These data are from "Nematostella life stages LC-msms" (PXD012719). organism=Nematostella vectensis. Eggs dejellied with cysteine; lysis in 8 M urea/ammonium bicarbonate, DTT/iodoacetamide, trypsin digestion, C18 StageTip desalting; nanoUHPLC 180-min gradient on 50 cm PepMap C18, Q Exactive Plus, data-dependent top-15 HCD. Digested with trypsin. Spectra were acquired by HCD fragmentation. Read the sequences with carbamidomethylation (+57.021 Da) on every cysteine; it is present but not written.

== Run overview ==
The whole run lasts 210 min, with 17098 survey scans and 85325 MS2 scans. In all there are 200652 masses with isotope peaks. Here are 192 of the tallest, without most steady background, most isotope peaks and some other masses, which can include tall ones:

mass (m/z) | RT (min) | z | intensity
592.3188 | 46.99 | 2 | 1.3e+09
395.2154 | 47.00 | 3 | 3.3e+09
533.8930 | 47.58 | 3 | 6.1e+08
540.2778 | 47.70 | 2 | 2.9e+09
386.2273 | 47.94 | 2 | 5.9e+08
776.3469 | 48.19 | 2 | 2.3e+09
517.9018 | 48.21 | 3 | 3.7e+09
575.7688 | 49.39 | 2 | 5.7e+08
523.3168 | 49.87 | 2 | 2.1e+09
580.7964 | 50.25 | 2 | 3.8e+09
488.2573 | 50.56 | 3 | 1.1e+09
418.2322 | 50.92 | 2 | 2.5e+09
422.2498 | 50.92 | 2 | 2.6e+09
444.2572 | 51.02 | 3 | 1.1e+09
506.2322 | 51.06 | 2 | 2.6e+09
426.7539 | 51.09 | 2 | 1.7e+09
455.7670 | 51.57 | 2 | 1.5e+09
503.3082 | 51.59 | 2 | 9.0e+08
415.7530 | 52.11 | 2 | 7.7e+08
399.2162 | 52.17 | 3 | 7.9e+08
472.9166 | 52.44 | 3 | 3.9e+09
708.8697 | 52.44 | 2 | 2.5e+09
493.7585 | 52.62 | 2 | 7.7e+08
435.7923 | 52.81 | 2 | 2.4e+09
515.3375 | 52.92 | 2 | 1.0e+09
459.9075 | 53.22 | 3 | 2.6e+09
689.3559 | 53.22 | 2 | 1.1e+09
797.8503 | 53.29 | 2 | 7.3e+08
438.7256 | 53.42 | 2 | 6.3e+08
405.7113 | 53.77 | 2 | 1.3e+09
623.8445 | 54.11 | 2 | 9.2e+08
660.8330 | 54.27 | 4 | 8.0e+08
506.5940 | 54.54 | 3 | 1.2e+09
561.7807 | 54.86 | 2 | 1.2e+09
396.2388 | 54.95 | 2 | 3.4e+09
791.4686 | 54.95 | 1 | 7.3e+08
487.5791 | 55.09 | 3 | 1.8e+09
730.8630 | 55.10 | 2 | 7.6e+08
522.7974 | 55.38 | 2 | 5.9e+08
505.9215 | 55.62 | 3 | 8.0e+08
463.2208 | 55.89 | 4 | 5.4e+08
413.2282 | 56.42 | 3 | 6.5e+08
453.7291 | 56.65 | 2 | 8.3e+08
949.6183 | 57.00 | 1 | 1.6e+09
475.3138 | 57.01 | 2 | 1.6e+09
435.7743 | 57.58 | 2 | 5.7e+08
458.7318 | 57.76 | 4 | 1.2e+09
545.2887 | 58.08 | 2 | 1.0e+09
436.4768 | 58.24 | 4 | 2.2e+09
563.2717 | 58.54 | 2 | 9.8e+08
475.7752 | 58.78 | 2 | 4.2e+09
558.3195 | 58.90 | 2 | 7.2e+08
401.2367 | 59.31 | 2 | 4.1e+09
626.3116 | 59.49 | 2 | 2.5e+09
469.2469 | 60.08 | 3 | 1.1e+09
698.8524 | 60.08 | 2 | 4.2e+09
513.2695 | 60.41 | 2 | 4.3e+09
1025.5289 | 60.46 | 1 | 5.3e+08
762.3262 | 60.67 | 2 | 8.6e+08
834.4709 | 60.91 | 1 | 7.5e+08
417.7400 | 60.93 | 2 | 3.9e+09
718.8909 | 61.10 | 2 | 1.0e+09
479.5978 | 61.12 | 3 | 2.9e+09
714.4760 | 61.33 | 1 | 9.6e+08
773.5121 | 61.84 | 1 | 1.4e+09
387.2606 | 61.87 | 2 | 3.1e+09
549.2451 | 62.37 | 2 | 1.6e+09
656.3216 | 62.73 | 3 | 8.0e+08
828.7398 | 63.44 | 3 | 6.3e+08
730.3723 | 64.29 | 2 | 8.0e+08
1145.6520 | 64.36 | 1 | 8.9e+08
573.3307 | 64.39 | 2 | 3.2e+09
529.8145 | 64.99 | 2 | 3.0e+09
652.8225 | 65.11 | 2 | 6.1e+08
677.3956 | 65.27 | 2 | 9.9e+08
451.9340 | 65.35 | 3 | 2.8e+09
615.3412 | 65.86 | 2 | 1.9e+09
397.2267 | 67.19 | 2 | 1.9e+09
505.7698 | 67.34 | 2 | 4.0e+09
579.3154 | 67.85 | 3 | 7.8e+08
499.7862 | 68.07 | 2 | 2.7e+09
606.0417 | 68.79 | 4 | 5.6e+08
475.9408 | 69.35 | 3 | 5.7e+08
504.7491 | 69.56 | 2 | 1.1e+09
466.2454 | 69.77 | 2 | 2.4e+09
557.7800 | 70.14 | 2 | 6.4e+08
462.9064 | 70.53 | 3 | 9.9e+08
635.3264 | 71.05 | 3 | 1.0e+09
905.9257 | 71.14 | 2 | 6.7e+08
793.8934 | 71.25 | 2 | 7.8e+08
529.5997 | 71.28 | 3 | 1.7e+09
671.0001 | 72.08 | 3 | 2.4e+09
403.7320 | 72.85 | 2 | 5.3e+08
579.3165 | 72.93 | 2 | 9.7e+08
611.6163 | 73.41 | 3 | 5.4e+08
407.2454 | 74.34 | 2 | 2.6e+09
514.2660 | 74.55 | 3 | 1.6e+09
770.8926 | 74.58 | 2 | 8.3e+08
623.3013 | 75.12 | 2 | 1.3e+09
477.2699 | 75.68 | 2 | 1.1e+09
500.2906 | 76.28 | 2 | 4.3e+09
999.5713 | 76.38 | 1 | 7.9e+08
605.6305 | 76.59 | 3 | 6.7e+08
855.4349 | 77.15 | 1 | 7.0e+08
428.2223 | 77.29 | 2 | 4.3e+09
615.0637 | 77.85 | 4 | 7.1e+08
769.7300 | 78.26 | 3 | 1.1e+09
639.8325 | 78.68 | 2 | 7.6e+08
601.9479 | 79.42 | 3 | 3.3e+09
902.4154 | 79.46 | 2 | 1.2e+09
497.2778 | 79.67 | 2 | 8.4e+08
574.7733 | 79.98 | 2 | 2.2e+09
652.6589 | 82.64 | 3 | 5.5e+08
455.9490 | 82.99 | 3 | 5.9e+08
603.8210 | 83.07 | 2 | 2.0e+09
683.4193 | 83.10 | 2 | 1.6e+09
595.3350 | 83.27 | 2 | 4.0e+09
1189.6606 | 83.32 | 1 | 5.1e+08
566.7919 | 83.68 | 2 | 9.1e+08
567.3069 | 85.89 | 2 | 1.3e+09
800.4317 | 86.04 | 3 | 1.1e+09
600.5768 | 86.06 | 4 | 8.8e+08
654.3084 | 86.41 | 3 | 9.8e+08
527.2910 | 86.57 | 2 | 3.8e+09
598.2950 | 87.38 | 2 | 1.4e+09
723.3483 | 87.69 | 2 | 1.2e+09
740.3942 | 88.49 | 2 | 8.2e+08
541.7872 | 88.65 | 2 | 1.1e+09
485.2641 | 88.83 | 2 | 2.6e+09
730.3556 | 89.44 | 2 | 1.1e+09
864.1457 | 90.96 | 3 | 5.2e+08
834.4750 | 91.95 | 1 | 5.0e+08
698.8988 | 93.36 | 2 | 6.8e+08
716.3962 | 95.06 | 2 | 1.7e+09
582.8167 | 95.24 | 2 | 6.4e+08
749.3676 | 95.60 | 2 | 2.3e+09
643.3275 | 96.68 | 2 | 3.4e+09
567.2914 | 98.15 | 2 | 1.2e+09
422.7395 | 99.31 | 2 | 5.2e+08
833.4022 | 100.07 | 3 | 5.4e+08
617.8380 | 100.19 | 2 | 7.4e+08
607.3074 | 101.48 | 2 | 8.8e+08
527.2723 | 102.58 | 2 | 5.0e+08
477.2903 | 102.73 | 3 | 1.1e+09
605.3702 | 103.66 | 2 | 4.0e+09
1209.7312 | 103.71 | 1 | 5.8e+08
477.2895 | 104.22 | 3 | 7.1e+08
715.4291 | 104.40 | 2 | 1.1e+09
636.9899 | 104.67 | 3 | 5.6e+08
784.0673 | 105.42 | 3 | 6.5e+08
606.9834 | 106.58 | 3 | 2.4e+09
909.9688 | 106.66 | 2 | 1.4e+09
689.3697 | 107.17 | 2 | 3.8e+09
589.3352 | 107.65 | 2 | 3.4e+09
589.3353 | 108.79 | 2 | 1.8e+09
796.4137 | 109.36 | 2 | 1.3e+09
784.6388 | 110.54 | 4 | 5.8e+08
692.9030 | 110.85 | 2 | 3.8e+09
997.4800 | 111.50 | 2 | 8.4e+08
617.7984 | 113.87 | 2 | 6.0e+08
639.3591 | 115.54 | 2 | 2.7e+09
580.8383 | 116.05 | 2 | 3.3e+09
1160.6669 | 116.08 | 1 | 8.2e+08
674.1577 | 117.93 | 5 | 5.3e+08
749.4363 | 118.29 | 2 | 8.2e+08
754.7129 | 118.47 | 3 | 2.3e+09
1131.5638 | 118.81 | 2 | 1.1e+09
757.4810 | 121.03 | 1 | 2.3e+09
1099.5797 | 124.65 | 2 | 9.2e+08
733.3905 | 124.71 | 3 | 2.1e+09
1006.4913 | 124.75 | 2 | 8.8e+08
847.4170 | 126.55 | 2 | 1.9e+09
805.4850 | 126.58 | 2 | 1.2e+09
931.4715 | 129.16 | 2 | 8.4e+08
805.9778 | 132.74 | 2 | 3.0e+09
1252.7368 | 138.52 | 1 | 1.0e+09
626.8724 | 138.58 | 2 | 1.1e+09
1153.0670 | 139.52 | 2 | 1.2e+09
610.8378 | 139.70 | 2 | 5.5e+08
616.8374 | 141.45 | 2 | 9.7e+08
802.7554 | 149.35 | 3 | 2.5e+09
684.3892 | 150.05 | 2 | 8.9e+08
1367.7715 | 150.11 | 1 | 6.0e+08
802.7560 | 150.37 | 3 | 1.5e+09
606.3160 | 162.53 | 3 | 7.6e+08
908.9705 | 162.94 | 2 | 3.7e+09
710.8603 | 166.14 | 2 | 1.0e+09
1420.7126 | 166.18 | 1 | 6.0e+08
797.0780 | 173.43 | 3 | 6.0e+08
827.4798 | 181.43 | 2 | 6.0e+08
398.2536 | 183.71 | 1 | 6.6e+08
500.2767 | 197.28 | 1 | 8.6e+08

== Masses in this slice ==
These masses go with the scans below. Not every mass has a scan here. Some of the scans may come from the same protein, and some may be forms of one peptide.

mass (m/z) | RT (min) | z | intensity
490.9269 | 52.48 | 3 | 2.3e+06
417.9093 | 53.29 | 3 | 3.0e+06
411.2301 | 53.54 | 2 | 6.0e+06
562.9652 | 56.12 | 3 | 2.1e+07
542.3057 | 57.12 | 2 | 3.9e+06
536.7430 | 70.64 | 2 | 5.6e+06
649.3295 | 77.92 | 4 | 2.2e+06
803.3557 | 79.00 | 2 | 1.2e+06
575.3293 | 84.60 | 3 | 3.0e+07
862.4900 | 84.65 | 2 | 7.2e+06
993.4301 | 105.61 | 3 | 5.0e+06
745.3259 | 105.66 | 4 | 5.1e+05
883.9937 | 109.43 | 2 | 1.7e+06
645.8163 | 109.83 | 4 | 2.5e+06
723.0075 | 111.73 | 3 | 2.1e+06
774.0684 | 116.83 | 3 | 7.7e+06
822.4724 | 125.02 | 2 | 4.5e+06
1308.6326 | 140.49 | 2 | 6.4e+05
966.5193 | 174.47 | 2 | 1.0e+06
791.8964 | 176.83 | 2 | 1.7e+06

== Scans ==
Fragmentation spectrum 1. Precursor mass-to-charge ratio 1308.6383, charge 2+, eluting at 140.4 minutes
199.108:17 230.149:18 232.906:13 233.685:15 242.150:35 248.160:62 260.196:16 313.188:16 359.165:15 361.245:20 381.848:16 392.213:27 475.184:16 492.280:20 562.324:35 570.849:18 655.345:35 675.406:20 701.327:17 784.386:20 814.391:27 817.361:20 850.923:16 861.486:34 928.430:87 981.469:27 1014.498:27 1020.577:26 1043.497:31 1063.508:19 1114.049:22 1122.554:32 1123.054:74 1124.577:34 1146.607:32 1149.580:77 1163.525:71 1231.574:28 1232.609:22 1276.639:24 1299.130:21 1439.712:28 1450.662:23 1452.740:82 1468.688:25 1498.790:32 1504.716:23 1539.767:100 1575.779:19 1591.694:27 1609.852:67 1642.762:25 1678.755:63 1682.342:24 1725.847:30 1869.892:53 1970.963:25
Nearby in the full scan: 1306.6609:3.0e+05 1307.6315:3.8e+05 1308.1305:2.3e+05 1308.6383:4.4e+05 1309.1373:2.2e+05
Match: TSEPVSDTMKSPLLDVMEYMITK via the M+1 peak (99%)
Source protein: Uncharacterized protein (NEMVEDRAFT_v1g236748, A7RYG0)
Fragment matches: y2-H2O 230.15, y2 248.16, internal-KSP 313.19, y3 361.25, internal-DVME 475.18, y4 492.28, y5 655.35, y6 784.39, b8 817.36, b16++ 850.92, y8 1014.50, y20++ 1149.58, b11 1163.53, precursor-H2O++ 1299.13, y12 1452.74, y13 1539.77

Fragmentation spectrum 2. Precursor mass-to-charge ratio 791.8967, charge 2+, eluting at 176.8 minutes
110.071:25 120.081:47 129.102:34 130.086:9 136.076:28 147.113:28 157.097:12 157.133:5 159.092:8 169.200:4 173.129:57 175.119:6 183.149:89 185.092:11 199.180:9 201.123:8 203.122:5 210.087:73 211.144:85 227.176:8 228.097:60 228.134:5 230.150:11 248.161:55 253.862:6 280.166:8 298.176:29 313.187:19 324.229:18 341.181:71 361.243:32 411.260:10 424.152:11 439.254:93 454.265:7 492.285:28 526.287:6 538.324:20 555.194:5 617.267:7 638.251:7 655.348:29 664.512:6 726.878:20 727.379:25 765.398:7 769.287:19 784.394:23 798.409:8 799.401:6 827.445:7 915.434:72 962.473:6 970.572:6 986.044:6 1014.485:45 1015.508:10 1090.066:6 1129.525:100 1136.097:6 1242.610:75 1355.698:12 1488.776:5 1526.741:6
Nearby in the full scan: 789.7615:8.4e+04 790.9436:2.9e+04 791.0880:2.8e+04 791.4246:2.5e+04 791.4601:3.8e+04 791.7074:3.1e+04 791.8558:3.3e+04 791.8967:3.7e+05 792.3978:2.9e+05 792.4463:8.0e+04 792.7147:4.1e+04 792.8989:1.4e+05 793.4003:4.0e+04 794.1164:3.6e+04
Match: (carb)-SPLLDVMEYMITK (90%)
Source protein: Uncharacterized protein (NEMVEDRAFT_v1g236748, A7RYG0)
Fragment matches: y1-H2O 129.10, y1-NH3 130.09, Imm-Y 136.08, y1 147.11, internal-PL-CO 183.15, internal-LL-CO 199.18, b2-H2O 210.09, internal-PL 211.14, internal-LL 227.18, b2 228.10, y2-H2O 230.15, y2 248.16, a3 313.19, internal-PLL 324.23, b3 341.18, y3 361.24, internal-MEY 424.15, internal-PLLD 439.25, b4 454.27, y4 492.29, internal-PLLDV 538.32, internal-MEYM 555.19, y5 655.35, y12++ 726.88, y12++ iso1 727.38, y6 784.39, b7 799.40, y7 915.43, y9 1129.53, y10 1242.61, y11 1355.70

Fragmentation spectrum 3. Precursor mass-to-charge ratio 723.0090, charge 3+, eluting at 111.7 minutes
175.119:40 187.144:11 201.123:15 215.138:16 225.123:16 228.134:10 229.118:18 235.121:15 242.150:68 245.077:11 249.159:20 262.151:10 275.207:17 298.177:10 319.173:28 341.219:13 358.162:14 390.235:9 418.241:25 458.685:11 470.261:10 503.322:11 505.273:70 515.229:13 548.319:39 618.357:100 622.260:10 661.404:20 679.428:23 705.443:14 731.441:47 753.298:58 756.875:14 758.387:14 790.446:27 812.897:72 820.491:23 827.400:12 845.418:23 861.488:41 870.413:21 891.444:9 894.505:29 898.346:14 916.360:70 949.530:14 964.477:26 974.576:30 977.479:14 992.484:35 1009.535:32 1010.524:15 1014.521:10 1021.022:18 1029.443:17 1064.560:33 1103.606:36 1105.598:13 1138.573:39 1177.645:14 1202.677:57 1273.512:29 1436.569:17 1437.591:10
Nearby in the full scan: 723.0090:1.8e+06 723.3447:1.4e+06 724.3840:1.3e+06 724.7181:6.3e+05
Match: HPASDGGMYIEDYIISVGSR (99%)
Source protein: Uncharacterized protein (NEMVEDRAFT_v1g236748, A7RYG0)
Fragment matches: y1 175.12, internal-IS 201.12, b2 235.12, internal-ED 245.08, y2 262.15, y3 319.17, internal-IED 358.16, y4 418.24, b9++ 458.69, y5 505.27, b10++ 515.23, y6 618.36, b7 622.26, y7 731.44, b8 753.30, y8 894.51, b9-H2O 898.35, b9 916.36, y9 1009.54, b10 1029.44, y10 1138.57, b12 1273.51, b13 1436.57

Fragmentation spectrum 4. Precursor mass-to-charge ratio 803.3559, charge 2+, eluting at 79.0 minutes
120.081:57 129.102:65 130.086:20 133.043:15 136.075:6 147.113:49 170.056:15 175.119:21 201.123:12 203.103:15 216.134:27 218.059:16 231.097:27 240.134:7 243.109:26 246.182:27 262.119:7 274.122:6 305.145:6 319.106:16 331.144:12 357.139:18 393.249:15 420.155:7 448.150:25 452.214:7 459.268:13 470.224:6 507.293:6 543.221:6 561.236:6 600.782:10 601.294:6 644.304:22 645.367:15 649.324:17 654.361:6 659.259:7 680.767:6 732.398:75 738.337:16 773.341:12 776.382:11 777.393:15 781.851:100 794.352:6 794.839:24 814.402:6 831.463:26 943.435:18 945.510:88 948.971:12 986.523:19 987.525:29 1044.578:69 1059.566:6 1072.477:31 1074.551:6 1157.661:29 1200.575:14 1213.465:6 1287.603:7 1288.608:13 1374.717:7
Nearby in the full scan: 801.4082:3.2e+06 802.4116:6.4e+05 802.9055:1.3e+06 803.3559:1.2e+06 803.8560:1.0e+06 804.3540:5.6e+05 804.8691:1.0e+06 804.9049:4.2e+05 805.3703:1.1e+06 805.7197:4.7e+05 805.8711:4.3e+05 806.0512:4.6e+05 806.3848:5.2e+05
Match: (carb)-SGMSKEECFNFVK (90%)
Source protein: Proteasome subunit beta (NEMVEDRAFT_v1g101124, A7S1L2)
Fragment matches: Imm-F 120.08, y1-H2O 129.10, y1-NH3 130.09, Imm-C(cam) 133.04, y1 147.11, b2-H2O 170.06, y2 246.18, b3 319.11, y3 393.25, y4 507.29, y10++ 644.30, y5 654.36, b11++ 680.77, y12++ 738.34, precursor-H2O++ 794.35, precursor-NH3++ 794.84, y7 943.44, y8 1072.48, y9 1200.58, b10 1213.47, y10 1287.60

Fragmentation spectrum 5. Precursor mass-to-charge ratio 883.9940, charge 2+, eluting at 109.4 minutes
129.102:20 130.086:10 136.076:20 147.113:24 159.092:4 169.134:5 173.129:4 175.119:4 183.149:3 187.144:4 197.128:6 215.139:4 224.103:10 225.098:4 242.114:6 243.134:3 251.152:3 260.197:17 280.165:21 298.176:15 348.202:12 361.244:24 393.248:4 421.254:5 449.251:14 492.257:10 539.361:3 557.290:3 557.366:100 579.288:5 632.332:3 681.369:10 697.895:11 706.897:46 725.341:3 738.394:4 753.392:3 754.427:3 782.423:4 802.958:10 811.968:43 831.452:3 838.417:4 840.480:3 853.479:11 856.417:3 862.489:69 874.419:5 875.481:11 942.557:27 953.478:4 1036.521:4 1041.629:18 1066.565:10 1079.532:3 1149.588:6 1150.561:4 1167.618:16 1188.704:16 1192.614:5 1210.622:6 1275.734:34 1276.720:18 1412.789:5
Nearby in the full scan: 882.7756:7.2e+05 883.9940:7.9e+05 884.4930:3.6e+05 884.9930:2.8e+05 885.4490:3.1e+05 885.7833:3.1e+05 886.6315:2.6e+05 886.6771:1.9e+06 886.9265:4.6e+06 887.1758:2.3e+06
Match: (carb)-TPLHSFVGNTIPVTIK (85%)
Source protein: Uncharacterized protein (NEMVEDRAFT_v1g236748, A7RYG0)
Fragment matches: y1-H2O 129.10, y1-NH3 130.09, y1 147.11, internal-PV-CO 169.13, internal-TI-CO 187.14, internal-PV 197.13, internal-TI 215.14, b2-H2O 224.10, internal-HS 225.10, b2 242.11, internal-LH 251.15, y2 260.20, internal-PVT-H2O 280.17, internal-PVT 298.18, internal-PLH 348.20, y3 361.24, b4 492.26, y5-H2O 539.36, y5 557.37, b5 579.29, internal-PLHSFV 681.37, y13-H2O++ 697.90, y13++ 706.90, y14-H2O++ 754.43, y15-H2O++ 802.96, y15++ 811.97, precursor-NH3++ 875.48, y9 942.56, y10 1041.63, b10-H2O 1079.53, y11 1188.70, b11-H2O 1192.61, b11 1210.62, y12 1275.73, y13 1412.79

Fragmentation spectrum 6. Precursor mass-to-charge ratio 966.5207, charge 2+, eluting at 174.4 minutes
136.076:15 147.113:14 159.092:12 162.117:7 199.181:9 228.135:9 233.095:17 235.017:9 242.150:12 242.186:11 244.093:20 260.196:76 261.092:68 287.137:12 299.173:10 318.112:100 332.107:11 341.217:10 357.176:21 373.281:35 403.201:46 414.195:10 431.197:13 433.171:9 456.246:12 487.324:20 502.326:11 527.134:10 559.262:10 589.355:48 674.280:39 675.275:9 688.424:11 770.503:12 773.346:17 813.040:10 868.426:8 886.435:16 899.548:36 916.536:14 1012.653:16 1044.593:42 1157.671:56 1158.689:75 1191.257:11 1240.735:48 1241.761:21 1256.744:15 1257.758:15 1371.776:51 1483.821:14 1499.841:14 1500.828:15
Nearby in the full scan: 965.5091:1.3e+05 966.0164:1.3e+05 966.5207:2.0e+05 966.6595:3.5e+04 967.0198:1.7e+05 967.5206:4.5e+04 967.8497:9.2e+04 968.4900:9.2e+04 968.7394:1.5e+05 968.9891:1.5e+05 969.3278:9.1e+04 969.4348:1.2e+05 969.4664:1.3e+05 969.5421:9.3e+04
Match: ESDFNVDLLEGIINLLK (99%)
Source protein: Uncharacterized protein (NEMVEDRAFT_v1g240374, A7RSE1)
Fragment matches: y1 147.11, y2-H2O 242.19, y2 260.20, b3 332.11, internal-IIN 341.22, y3 373.28, y4 487.32, b6-H2O 674.28, b6-NH3 675.28, y7 770.50, y8 899.55, y9 1012.65, y11 1240.74

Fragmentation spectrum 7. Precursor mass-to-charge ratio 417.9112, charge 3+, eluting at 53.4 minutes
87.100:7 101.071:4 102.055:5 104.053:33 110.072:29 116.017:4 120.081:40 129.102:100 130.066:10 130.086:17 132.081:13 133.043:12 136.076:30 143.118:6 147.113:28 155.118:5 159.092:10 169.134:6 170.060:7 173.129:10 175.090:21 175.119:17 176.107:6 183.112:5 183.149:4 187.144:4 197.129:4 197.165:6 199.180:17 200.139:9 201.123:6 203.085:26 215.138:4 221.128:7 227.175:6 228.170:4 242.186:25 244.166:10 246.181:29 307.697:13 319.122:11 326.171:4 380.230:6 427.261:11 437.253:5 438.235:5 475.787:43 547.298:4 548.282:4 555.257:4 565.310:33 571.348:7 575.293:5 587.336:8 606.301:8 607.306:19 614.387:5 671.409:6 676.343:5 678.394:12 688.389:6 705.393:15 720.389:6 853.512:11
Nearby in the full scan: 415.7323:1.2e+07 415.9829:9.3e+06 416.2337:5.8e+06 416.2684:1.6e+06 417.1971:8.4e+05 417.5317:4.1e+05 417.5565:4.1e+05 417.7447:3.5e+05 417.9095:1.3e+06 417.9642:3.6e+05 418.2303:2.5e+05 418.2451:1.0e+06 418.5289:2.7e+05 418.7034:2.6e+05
Match: MAVPPGKPLDVK (99%)
Source protein: Uncharacterized protein (NEMVEDRAFT_v1g236748, A7RYG0)
Fragment matches: Imm-M 104.05, y1-H2O 129.10, y1-NH3 130.09, y1 147.11, a2 175.09, b2 203.09, y2-H2O 228.17, y2 246.18, internal-PLD 326.17, internal-PPGK 380.23, y8++ 427.26, b9-H2O++ 437.25, y9++ 475.79, y5 571.35, y8 853.51

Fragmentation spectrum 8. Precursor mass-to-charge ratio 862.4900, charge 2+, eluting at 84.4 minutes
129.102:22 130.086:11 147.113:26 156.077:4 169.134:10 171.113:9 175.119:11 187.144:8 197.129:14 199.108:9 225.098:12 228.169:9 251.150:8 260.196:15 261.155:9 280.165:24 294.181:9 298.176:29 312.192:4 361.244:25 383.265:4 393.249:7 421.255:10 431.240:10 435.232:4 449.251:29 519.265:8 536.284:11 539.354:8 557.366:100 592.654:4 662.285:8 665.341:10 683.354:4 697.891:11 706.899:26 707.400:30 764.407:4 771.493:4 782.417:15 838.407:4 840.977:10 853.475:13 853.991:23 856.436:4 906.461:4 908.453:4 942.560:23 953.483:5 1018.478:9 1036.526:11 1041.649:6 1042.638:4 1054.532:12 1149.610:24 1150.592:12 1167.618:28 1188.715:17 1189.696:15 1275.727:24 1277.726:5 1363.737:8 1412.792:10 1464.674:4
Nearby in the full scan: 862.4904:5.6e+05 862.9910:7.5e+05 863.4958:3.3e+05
Relative to scan 5, the neutral mass is about 43.01 Da lighter. The peaks in common include scan 5's y1, y2, y3, y5, y9, y12, y13 and y13++. Moved by the same mass: scan 5's b2 to 199.11, b4 to 449.25, b5 to 536.28, b11 to 1167.62.
Match: TPLHSFVGNTIPVTIK (99%)
Source protein: Uncharacterized protein (NEMVEDRAFT_v1g236748, A7RYG0)
Fragment matches: y1-H2O 129.10, y1-NH3 130.09, y1 147.11, internal-PV-CO 169.13, a2 171.11, internal-PV 197.13, b2 199.11, internal-HS 225.10, internal-LH 251.15, y2 260.20, internal-PVT-H2O 280.17, b3-H2O 294.18, internal-PVT 298.18, b3 312.19, y3 361.24, a4 421.26, b4-H2O 431.24, internal-PLHS 435.23, b4 449.25, b5 536.28, y5-H2O 539.35, y5 557.37, b6-H2O 665.34, b6 683.35, y13-H2O++ 697.89, y13++ 706.90, y13++ iso1 707.40, b7-H2O 764.41, y7 771.49, b7 782.42, y9 942.56, b9 953.48, b10-H2O 1036.53, b10 1054.53, b11-H2O 1149.61, b11-NH3 1150.59, b11 1167.62, y12 1275.73, b13 1363.74, y13 1412.79

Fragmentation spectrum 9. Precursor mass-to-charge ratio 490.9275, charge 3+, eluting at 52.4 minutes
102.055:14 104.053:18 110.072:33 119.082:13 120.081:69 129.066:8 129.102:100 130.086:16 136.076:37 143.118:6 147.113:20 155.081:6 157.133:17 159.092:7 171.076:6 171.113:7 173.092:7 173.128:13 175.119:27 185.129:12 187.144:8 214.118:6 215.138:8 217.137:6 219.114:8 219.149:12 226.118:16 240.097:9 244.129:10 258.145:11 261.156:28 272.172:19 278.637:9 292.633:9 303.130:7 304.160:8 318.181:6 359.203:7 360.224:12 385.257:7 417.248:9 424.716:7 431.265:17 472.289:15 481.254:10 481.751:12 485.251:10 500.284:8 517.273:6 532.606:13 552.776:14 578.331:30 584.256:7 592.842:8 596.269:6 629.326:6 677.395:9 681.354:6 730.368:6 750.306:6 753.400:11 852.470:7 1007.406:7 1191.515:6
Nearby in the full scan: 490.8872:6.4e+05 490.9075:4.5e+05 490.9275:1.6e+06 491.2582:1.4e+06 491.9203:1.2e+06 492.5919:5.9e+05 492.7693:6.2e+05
Match: NGDHKLEVFAVNK (99%)
Source protein: Uncharacterized protein (NEMVEDRAFT_v1g236748, A7RYG0)
Fragment matches: Imm-E 102.06, Imm-H 110.07, Imm-F 120.08, y1-H2O 129.10, y1-NH3 130.09, y1 147.11, y2-NH3 244.13, y2 261.16, internal-VFA 318.18, y3 360.22, internal-VFAV 417.25, y4 431.27, precursor-NH3+++ 485.25, y5 578.33, y10++ 592.84, y6 677.40

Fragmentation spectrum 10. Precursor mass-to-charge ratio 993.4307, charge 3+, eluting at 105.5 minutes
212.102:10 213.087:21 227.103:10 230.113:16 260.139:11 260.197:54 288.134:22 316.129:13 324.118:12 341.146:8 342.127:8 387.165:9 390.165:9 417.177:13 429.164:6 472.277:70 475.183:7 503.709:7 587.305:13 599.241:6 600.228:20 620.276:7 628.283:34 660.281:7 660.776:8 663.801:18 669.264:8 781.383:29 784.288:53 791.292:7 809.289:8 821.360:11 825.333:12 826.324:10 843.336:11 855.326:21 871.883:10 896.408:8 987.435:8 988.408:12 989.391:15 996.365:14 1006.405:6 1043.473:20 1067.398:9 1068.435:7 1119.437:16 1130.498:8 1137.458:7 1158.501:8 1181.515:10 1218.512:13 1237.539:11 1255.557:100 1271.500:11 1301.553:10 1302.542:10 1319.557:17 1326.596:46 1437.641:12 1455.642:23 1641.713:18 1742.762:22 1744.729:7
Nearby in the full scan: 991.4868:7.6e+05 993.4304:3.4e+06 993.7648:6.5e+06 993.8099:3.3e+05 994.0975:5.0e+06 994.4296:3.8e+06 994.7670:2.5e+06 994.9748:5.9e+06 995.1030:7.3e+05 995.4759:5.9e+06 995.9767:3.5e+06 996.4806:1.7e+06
Match: QTESNGPEYMVTWEAPDFDGHDPDLK (99%)
Source protein: Uncharacterized protein (NEMVEDRAFT_v1g236748, A7RYG0)
Fragment matches: b2-H2O 212.10, b2-NH3 213.09, internal-PE 227.10, b2 230.11, internal-TW-CO 260.14, y2 260.20, internal-TW 288.13, internal-WE 316.13, b3-H2O 341.15, b3-NH3 342.13, internal-WEA 387.17, internal-PEY 390.17, internal-TWE 417.18, b4-NH3 429.16, y4 472.28, internal-PDFD 475.18, y5 587.31, b6-H2O 599.24, b6-NH3 600.23, internal-PEYMV 620.28, y11++ 628.28, y12++ 663.80, internal-PDFDGH 669.26, y7 781.38, y14++ 821.36, b8-H2O 825.33, b8-NH3 826.32, b8 843.34, y15++ 871.88, y8 896.41, precursor-H2O+++ 987.44, b9-H2O 988.41, b9-NH3 989.39, b9 1006.41, y9 1043.47, b10-H2O 1119.44, b10 1137.46, y10 1158.50, y20++ 1181.52, b11-H2O 1218.51, y11-H2O 1237.54, y11 1255.56, y23-H2O++ 1301.55, b23++ 1302.54, b12-H2O 1319.56, y12 1326.60, y13-H2O 1437.64, y13 1455.64, y14 1641.71, y15 1742.76

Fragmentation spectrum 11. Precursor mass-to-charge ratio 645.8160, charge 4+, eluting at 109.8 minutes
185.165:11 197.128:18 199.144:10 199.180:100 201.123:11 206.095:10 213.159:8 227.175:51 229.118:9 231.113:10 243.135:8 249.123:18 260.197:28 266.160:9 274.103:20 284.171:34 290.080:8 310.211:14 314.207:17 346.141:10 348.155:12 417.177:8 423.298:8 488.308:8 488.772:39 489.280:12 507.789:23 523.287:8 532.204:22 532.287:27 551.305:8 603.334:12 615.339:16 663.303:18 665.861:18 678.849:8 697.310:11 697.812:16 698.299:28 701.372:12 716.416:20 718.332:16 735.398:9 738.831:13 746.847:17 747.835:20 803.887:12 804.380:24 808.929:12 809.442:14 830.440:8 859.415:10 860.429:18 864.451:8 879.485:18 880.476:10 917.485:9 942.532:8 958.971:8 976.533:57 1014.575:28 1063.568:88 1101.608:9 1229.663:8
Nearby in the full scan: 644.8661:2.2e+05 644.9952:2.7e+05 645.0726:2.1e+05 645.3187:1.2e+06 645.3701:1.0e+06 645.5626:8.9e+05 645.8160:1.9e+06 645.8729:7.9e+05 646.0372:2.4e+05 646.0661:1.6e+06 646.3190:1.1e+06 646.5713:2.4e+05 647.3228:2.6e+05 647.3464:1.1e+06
Match: VVGDAFEVACEATGASPLSVEWKR via the M+2 peak (90%)
Source protein: Uncharacterized protein (NEMVEDRAFT_v1g236748, A7RYG0)
Fragment matches: b2 199.14, y8++ 507.79, y9++ 551.31, y11++ 615.34, y12++ 665.86, y13++ 701.37, b7 718.33, y8 1014.58, y9 1101.61, y11 1229.66

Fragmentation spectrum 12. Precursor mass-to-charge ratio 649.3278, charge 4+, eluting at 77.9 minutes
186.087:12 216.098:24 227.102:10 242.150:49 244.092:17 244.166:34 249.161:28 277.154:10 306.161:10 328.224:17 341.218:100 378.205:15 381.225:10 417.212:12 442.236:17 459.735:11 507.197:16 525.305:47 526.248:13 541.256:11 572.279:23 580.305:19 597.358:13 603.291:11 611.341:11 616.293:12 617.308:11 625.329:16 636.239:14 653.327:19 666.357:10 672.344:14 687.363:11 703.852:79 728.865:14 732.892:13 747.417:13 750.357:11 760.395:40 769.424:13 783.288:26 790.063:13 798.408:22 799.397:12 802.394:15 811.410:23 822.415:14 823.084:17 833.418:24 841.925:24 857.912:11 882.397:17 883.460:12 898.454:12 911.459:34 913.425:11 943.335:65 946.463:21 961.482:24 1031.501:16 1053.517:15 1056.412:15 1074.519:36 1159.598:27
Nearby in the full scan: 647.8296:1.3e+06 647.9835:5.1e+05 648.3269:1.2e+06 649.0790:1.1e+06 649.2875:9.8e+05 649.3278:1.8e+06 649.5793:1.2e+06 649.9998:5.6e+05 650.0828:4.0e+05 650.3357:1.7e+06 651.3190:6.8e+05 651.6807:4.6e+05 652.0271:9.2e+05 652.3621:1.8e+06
Match: AGPGERETLYITTDKYCIPSPPK via the M+1 peak (99%)
Source protein: Uncharacterized protein (NEMVEDRAFT_v1g236748, A7RYG0)
Fragment matches: y2 244.17, y3 341.22, internal-TLY 378.21, y5 525.31, y11++ 653.33, y12++ 703.85, y13++ 760.40, y20+++ 790.06, y7 798.41, y21+++ 822.42, y14-NH3++ 833.42, y14++ 841.93, a9 883.46, b16++ 898.45, b9 911.46, y8 961.48, b10 1074.52

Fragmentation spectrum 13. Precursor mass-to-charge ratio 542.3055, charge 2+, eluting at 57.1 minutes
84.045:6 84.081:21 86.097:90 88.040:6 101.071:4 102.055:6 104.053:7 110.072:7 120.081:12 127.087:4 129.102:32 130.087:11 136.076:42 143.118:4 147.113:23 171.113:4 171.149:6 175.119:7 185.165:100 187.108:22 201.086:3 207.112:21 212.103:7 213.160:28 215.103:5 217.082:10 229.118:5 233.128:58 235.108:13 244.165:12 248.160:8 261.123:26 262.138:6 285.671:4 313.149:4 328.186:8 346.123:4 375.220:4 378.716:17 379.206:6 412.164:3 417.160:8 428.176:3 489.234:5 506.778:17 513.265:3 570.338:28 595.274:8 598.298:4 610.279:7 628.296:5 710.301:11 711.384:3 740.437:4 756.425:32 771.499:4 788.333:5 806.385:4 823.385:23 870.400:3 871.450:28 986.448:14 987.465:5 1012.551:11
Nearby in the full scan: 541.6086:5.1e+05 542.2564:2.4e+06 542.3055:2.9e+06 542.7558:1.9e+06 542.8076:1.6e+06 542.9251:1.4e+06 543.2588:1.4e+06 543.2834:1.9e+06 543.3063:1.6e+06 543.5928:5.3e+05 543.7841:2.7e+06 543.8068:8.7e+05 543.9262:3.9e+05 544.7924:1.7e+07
Match: VIDPNTSLPK (90%)
Source protein: Drebrin-like protein (NEMVEDRAFT_v1g137751, A7SYD1)
Fragment matches: Imm-K-NH3 84.08, Imm-L/I 86.10, Imm-D 88.04, y1-H2O 129.10, y1-NH3 130.09, y1 147.11, a2 185.17, b2 213.16, y2 244.17, internal-PNT 313.15, b3 328.19, y7++ 378.72, internal-DPNT 428.18, internal-PNTSL 513.27, y7 756.43, y8 871.45

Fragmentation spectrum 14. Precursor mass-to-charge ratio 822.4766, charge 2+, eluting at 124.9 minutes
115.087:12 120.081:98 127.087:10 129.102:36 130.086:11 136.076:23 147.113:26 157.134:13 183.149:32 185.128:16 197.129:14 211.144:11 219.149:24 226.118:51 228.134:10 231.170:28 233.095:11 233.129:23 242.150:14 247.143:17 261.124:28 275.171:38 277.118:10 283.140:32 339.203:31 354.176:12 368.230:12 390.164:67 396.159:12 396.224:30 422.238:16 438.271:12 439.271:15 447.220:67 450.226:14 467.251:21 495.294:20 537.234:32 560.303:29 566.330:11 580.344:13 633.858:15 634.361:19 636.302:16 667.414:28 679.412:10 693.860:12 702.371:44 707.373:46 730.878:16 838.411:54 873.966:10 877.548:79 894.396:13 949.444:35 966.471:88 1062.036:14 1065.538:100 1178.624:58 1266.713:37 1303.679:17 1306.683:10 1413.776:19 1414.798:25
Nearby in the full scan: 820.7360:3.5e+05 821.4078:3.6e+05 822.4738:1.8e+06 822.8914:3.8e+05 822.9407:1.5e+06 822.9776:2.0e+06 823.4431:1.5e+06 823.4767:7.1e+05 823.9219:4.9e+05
Match: KPVTLQPIPYEFVI (65%)
Source protein: Large ribosomal subunit protein eL21 (NEMVEDRAFT_v1g237086, A7SBD1), if the peptide is right
Fragment matches: Imm-F 120.08, Imm-Y 136.08, y2 231.17, b11++ 633.86, b11++ iso1 634.36, b6 667.41, b8 877.55, b11 1266.71, b12 1413.78

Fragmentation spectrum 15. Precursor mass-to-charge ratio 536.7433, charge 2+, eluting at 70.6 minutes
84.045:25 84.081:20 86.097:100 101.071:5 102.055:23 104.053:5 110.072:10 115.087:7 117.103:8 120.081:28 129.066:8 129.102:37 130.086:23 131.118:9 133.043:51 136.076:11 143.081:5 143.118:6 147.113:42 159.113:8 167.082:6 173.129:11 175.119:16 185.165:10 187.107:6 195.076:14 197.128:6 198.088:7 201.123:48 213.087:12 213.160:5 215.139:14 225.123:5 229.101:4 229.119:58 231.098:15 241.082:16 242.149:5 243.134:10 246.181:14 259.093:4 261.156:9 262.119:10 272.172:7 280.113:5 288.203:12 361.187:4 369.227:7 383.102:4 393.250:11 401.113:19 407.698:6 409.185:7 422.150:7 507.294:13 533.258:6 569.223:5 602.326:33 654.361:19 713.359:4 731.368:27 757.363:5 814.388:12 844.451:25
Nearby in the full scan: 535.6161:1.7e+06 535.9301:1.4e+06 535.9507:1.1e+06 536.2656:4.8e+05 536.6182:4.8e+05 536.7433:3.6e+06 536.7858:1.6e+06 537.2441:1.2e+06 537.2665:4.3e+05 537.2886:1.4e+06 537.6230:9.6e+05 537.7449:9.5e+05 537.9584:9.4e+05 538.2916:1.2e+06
Against scan 4, the neutral mass is about 533.23 Da lighter. Recurring here: that scan's y1, y2, y3, y4 and y5.
Match: EECFNFVK (99%)
Source protein: Proteasome subunit beta (NEMVEDRAFT_v1g101124, A7S1L2)
Fragment matches: Imm-E-H2O 84.05, Imm-K-NH3 84.08, a1 102.06, Imm-F 120.08, y1-H2O 129.10, y1-NH3 130.09, Imm-C(cam) 133.04, y1 147.11, a2 231.10, b2-H2O 241.08, y2 246.18, b2 259.09, internal-NFV 361.19, y3 393.25, b3-H2O 401.11, y6++ 407.70, internal-FNF 409.19, internal-CFN 422.15, y4 507.29, y5 654.36, y6 814.39

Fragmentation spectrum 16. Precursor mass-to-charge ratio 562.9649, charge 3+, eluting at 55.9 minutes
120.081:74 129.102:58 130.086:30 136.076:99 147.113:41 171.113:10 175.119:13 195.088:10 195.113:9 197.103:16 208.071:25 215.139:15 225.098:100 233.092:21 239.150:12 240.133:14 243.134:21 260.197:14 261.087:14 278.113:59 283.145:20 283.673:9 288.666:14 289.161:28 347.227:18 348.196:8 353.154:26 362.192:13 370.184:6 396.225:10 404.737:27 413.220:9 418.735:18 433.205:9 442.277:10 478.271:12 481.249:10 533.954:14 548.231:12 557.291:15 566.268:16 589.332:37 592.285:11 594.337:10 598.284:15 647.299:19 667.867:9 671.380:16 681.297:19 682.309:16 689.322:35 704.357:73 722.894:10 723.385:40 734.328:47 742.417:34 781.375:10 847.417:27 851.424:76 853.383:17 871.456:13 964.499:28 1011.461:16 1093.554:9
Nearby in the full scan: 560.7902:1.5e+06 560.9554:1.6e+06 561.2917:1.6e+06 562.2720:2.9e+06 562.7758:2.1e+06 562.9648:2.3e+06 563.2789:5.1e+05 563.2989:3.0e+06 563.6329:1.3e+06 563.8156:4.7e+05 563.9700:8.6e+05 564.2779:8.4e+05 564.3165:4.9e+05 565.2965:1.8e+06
Match: PPSKRETTDVDELAK via the M+1 peak (30%)
Fragment matches: y1-H2O 129.10, y1-NH3 130.09, y1 147.11, b2 195.11, b5++ 283.67, b6++ 348.20, y5-H2O 557.29, b10-H2O 1093.55

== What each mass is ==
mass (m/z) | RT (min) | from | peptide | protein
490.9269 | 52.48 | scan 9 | NGDHKLEVFAVNK | Uncharacterized protein (A7RYG0)
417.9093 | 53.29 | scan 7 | MAVPPGKPLDVK | Uncharacterized protein (A7RYG0)
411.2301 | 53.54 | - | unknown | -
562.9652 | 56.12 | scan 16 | PPSKRETTDVDELAK via the M+1 peak (only a guess) | -
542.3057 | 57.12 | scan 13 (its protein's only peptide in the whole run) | VIDPNTSLPK | Drebrin-like protein (A7SYD1) (rests on one peptide)
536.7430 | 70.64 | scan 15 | EECFNFVK | Proteasome subunit beta (A7S1L2)
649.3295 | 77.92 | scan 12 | AGPGERETLYITTDKYCIPSPPK via the M+1 peak | Uncharacterized protein (A7RYG0)
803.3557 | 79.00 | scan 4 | (carb)-SGMSKEECFNFVK | Proteasome subunit beta (A7S1L2)
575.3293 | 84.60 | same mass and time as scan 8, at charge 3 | TPLHSFVGNTIPVTIK | Uncharacterized protein (A7RYG0)
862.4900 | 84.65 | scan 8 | TPLHSFVGNTIPVTIK | Uncharacterized protein (A7RYG0)
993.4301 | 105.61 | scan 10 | QTESNGPEYMVTWEAPDFDGHDPDLK | Uncharacterized protein (A7RYG0)
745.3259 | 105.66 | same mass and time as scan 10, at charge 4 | QTESNGPEYMVTWEAPDFDGHDPDLK | Uncharacterized protein (A7RYG0)
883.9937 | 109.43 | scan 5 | (carb)-TPLHSFVGNTIPVTIK | Uncharacterized protein (A7RYG0)
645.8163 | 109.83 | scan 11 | VVGDAFEVACEATGASPLSVEWKR via the M+2 peak | Uncharacterized protein (A7RYG0)
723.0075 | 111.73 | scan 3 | HPASDGGMYIEDYIISVGSR | Uncharacterized protein (A7RYG0)
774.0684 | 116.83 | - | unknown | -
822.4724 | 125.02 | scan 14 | KPVTLQPIPYEFVI (uncertain) | Large ribosomal subunit protein eL21 (A7SBD1), if the peptide is right
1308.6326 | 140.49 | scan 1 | TSEPVSDTMKSPLLDVMEYMITK via the M+1 peak | Uncharacterized protein (A7RYG0)
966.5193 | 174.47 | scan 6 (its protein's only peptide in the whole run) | ESDFNVDLLEGIINLLK | Uncharacterized protein (A7RSE1) (rests on one peptide)
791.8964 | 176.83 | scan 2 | (carb)-SPLLDVMEYMITK | Uncharacterized protein (A7RYG0)

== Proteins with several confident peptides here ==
- Scans 1, 2, 3, 5, 7, 8, 9, 10, 11 and 12: 9 peptides of Uncharacterized protein (NEMVEDRAFT_v1g236748, A7RYG0). These scans cover residues 311-334, 402-417, 478-489, 503-522, 556-578, 583-608, 616-638 and 641-653 of its 753 residues.
- Scans 4 and 15: 2 peptides of Proteasome subunit beta (NEMVEDRAFT_v1g101124, A7S1L2). These scans cover residues 142-154 of its 197 residues.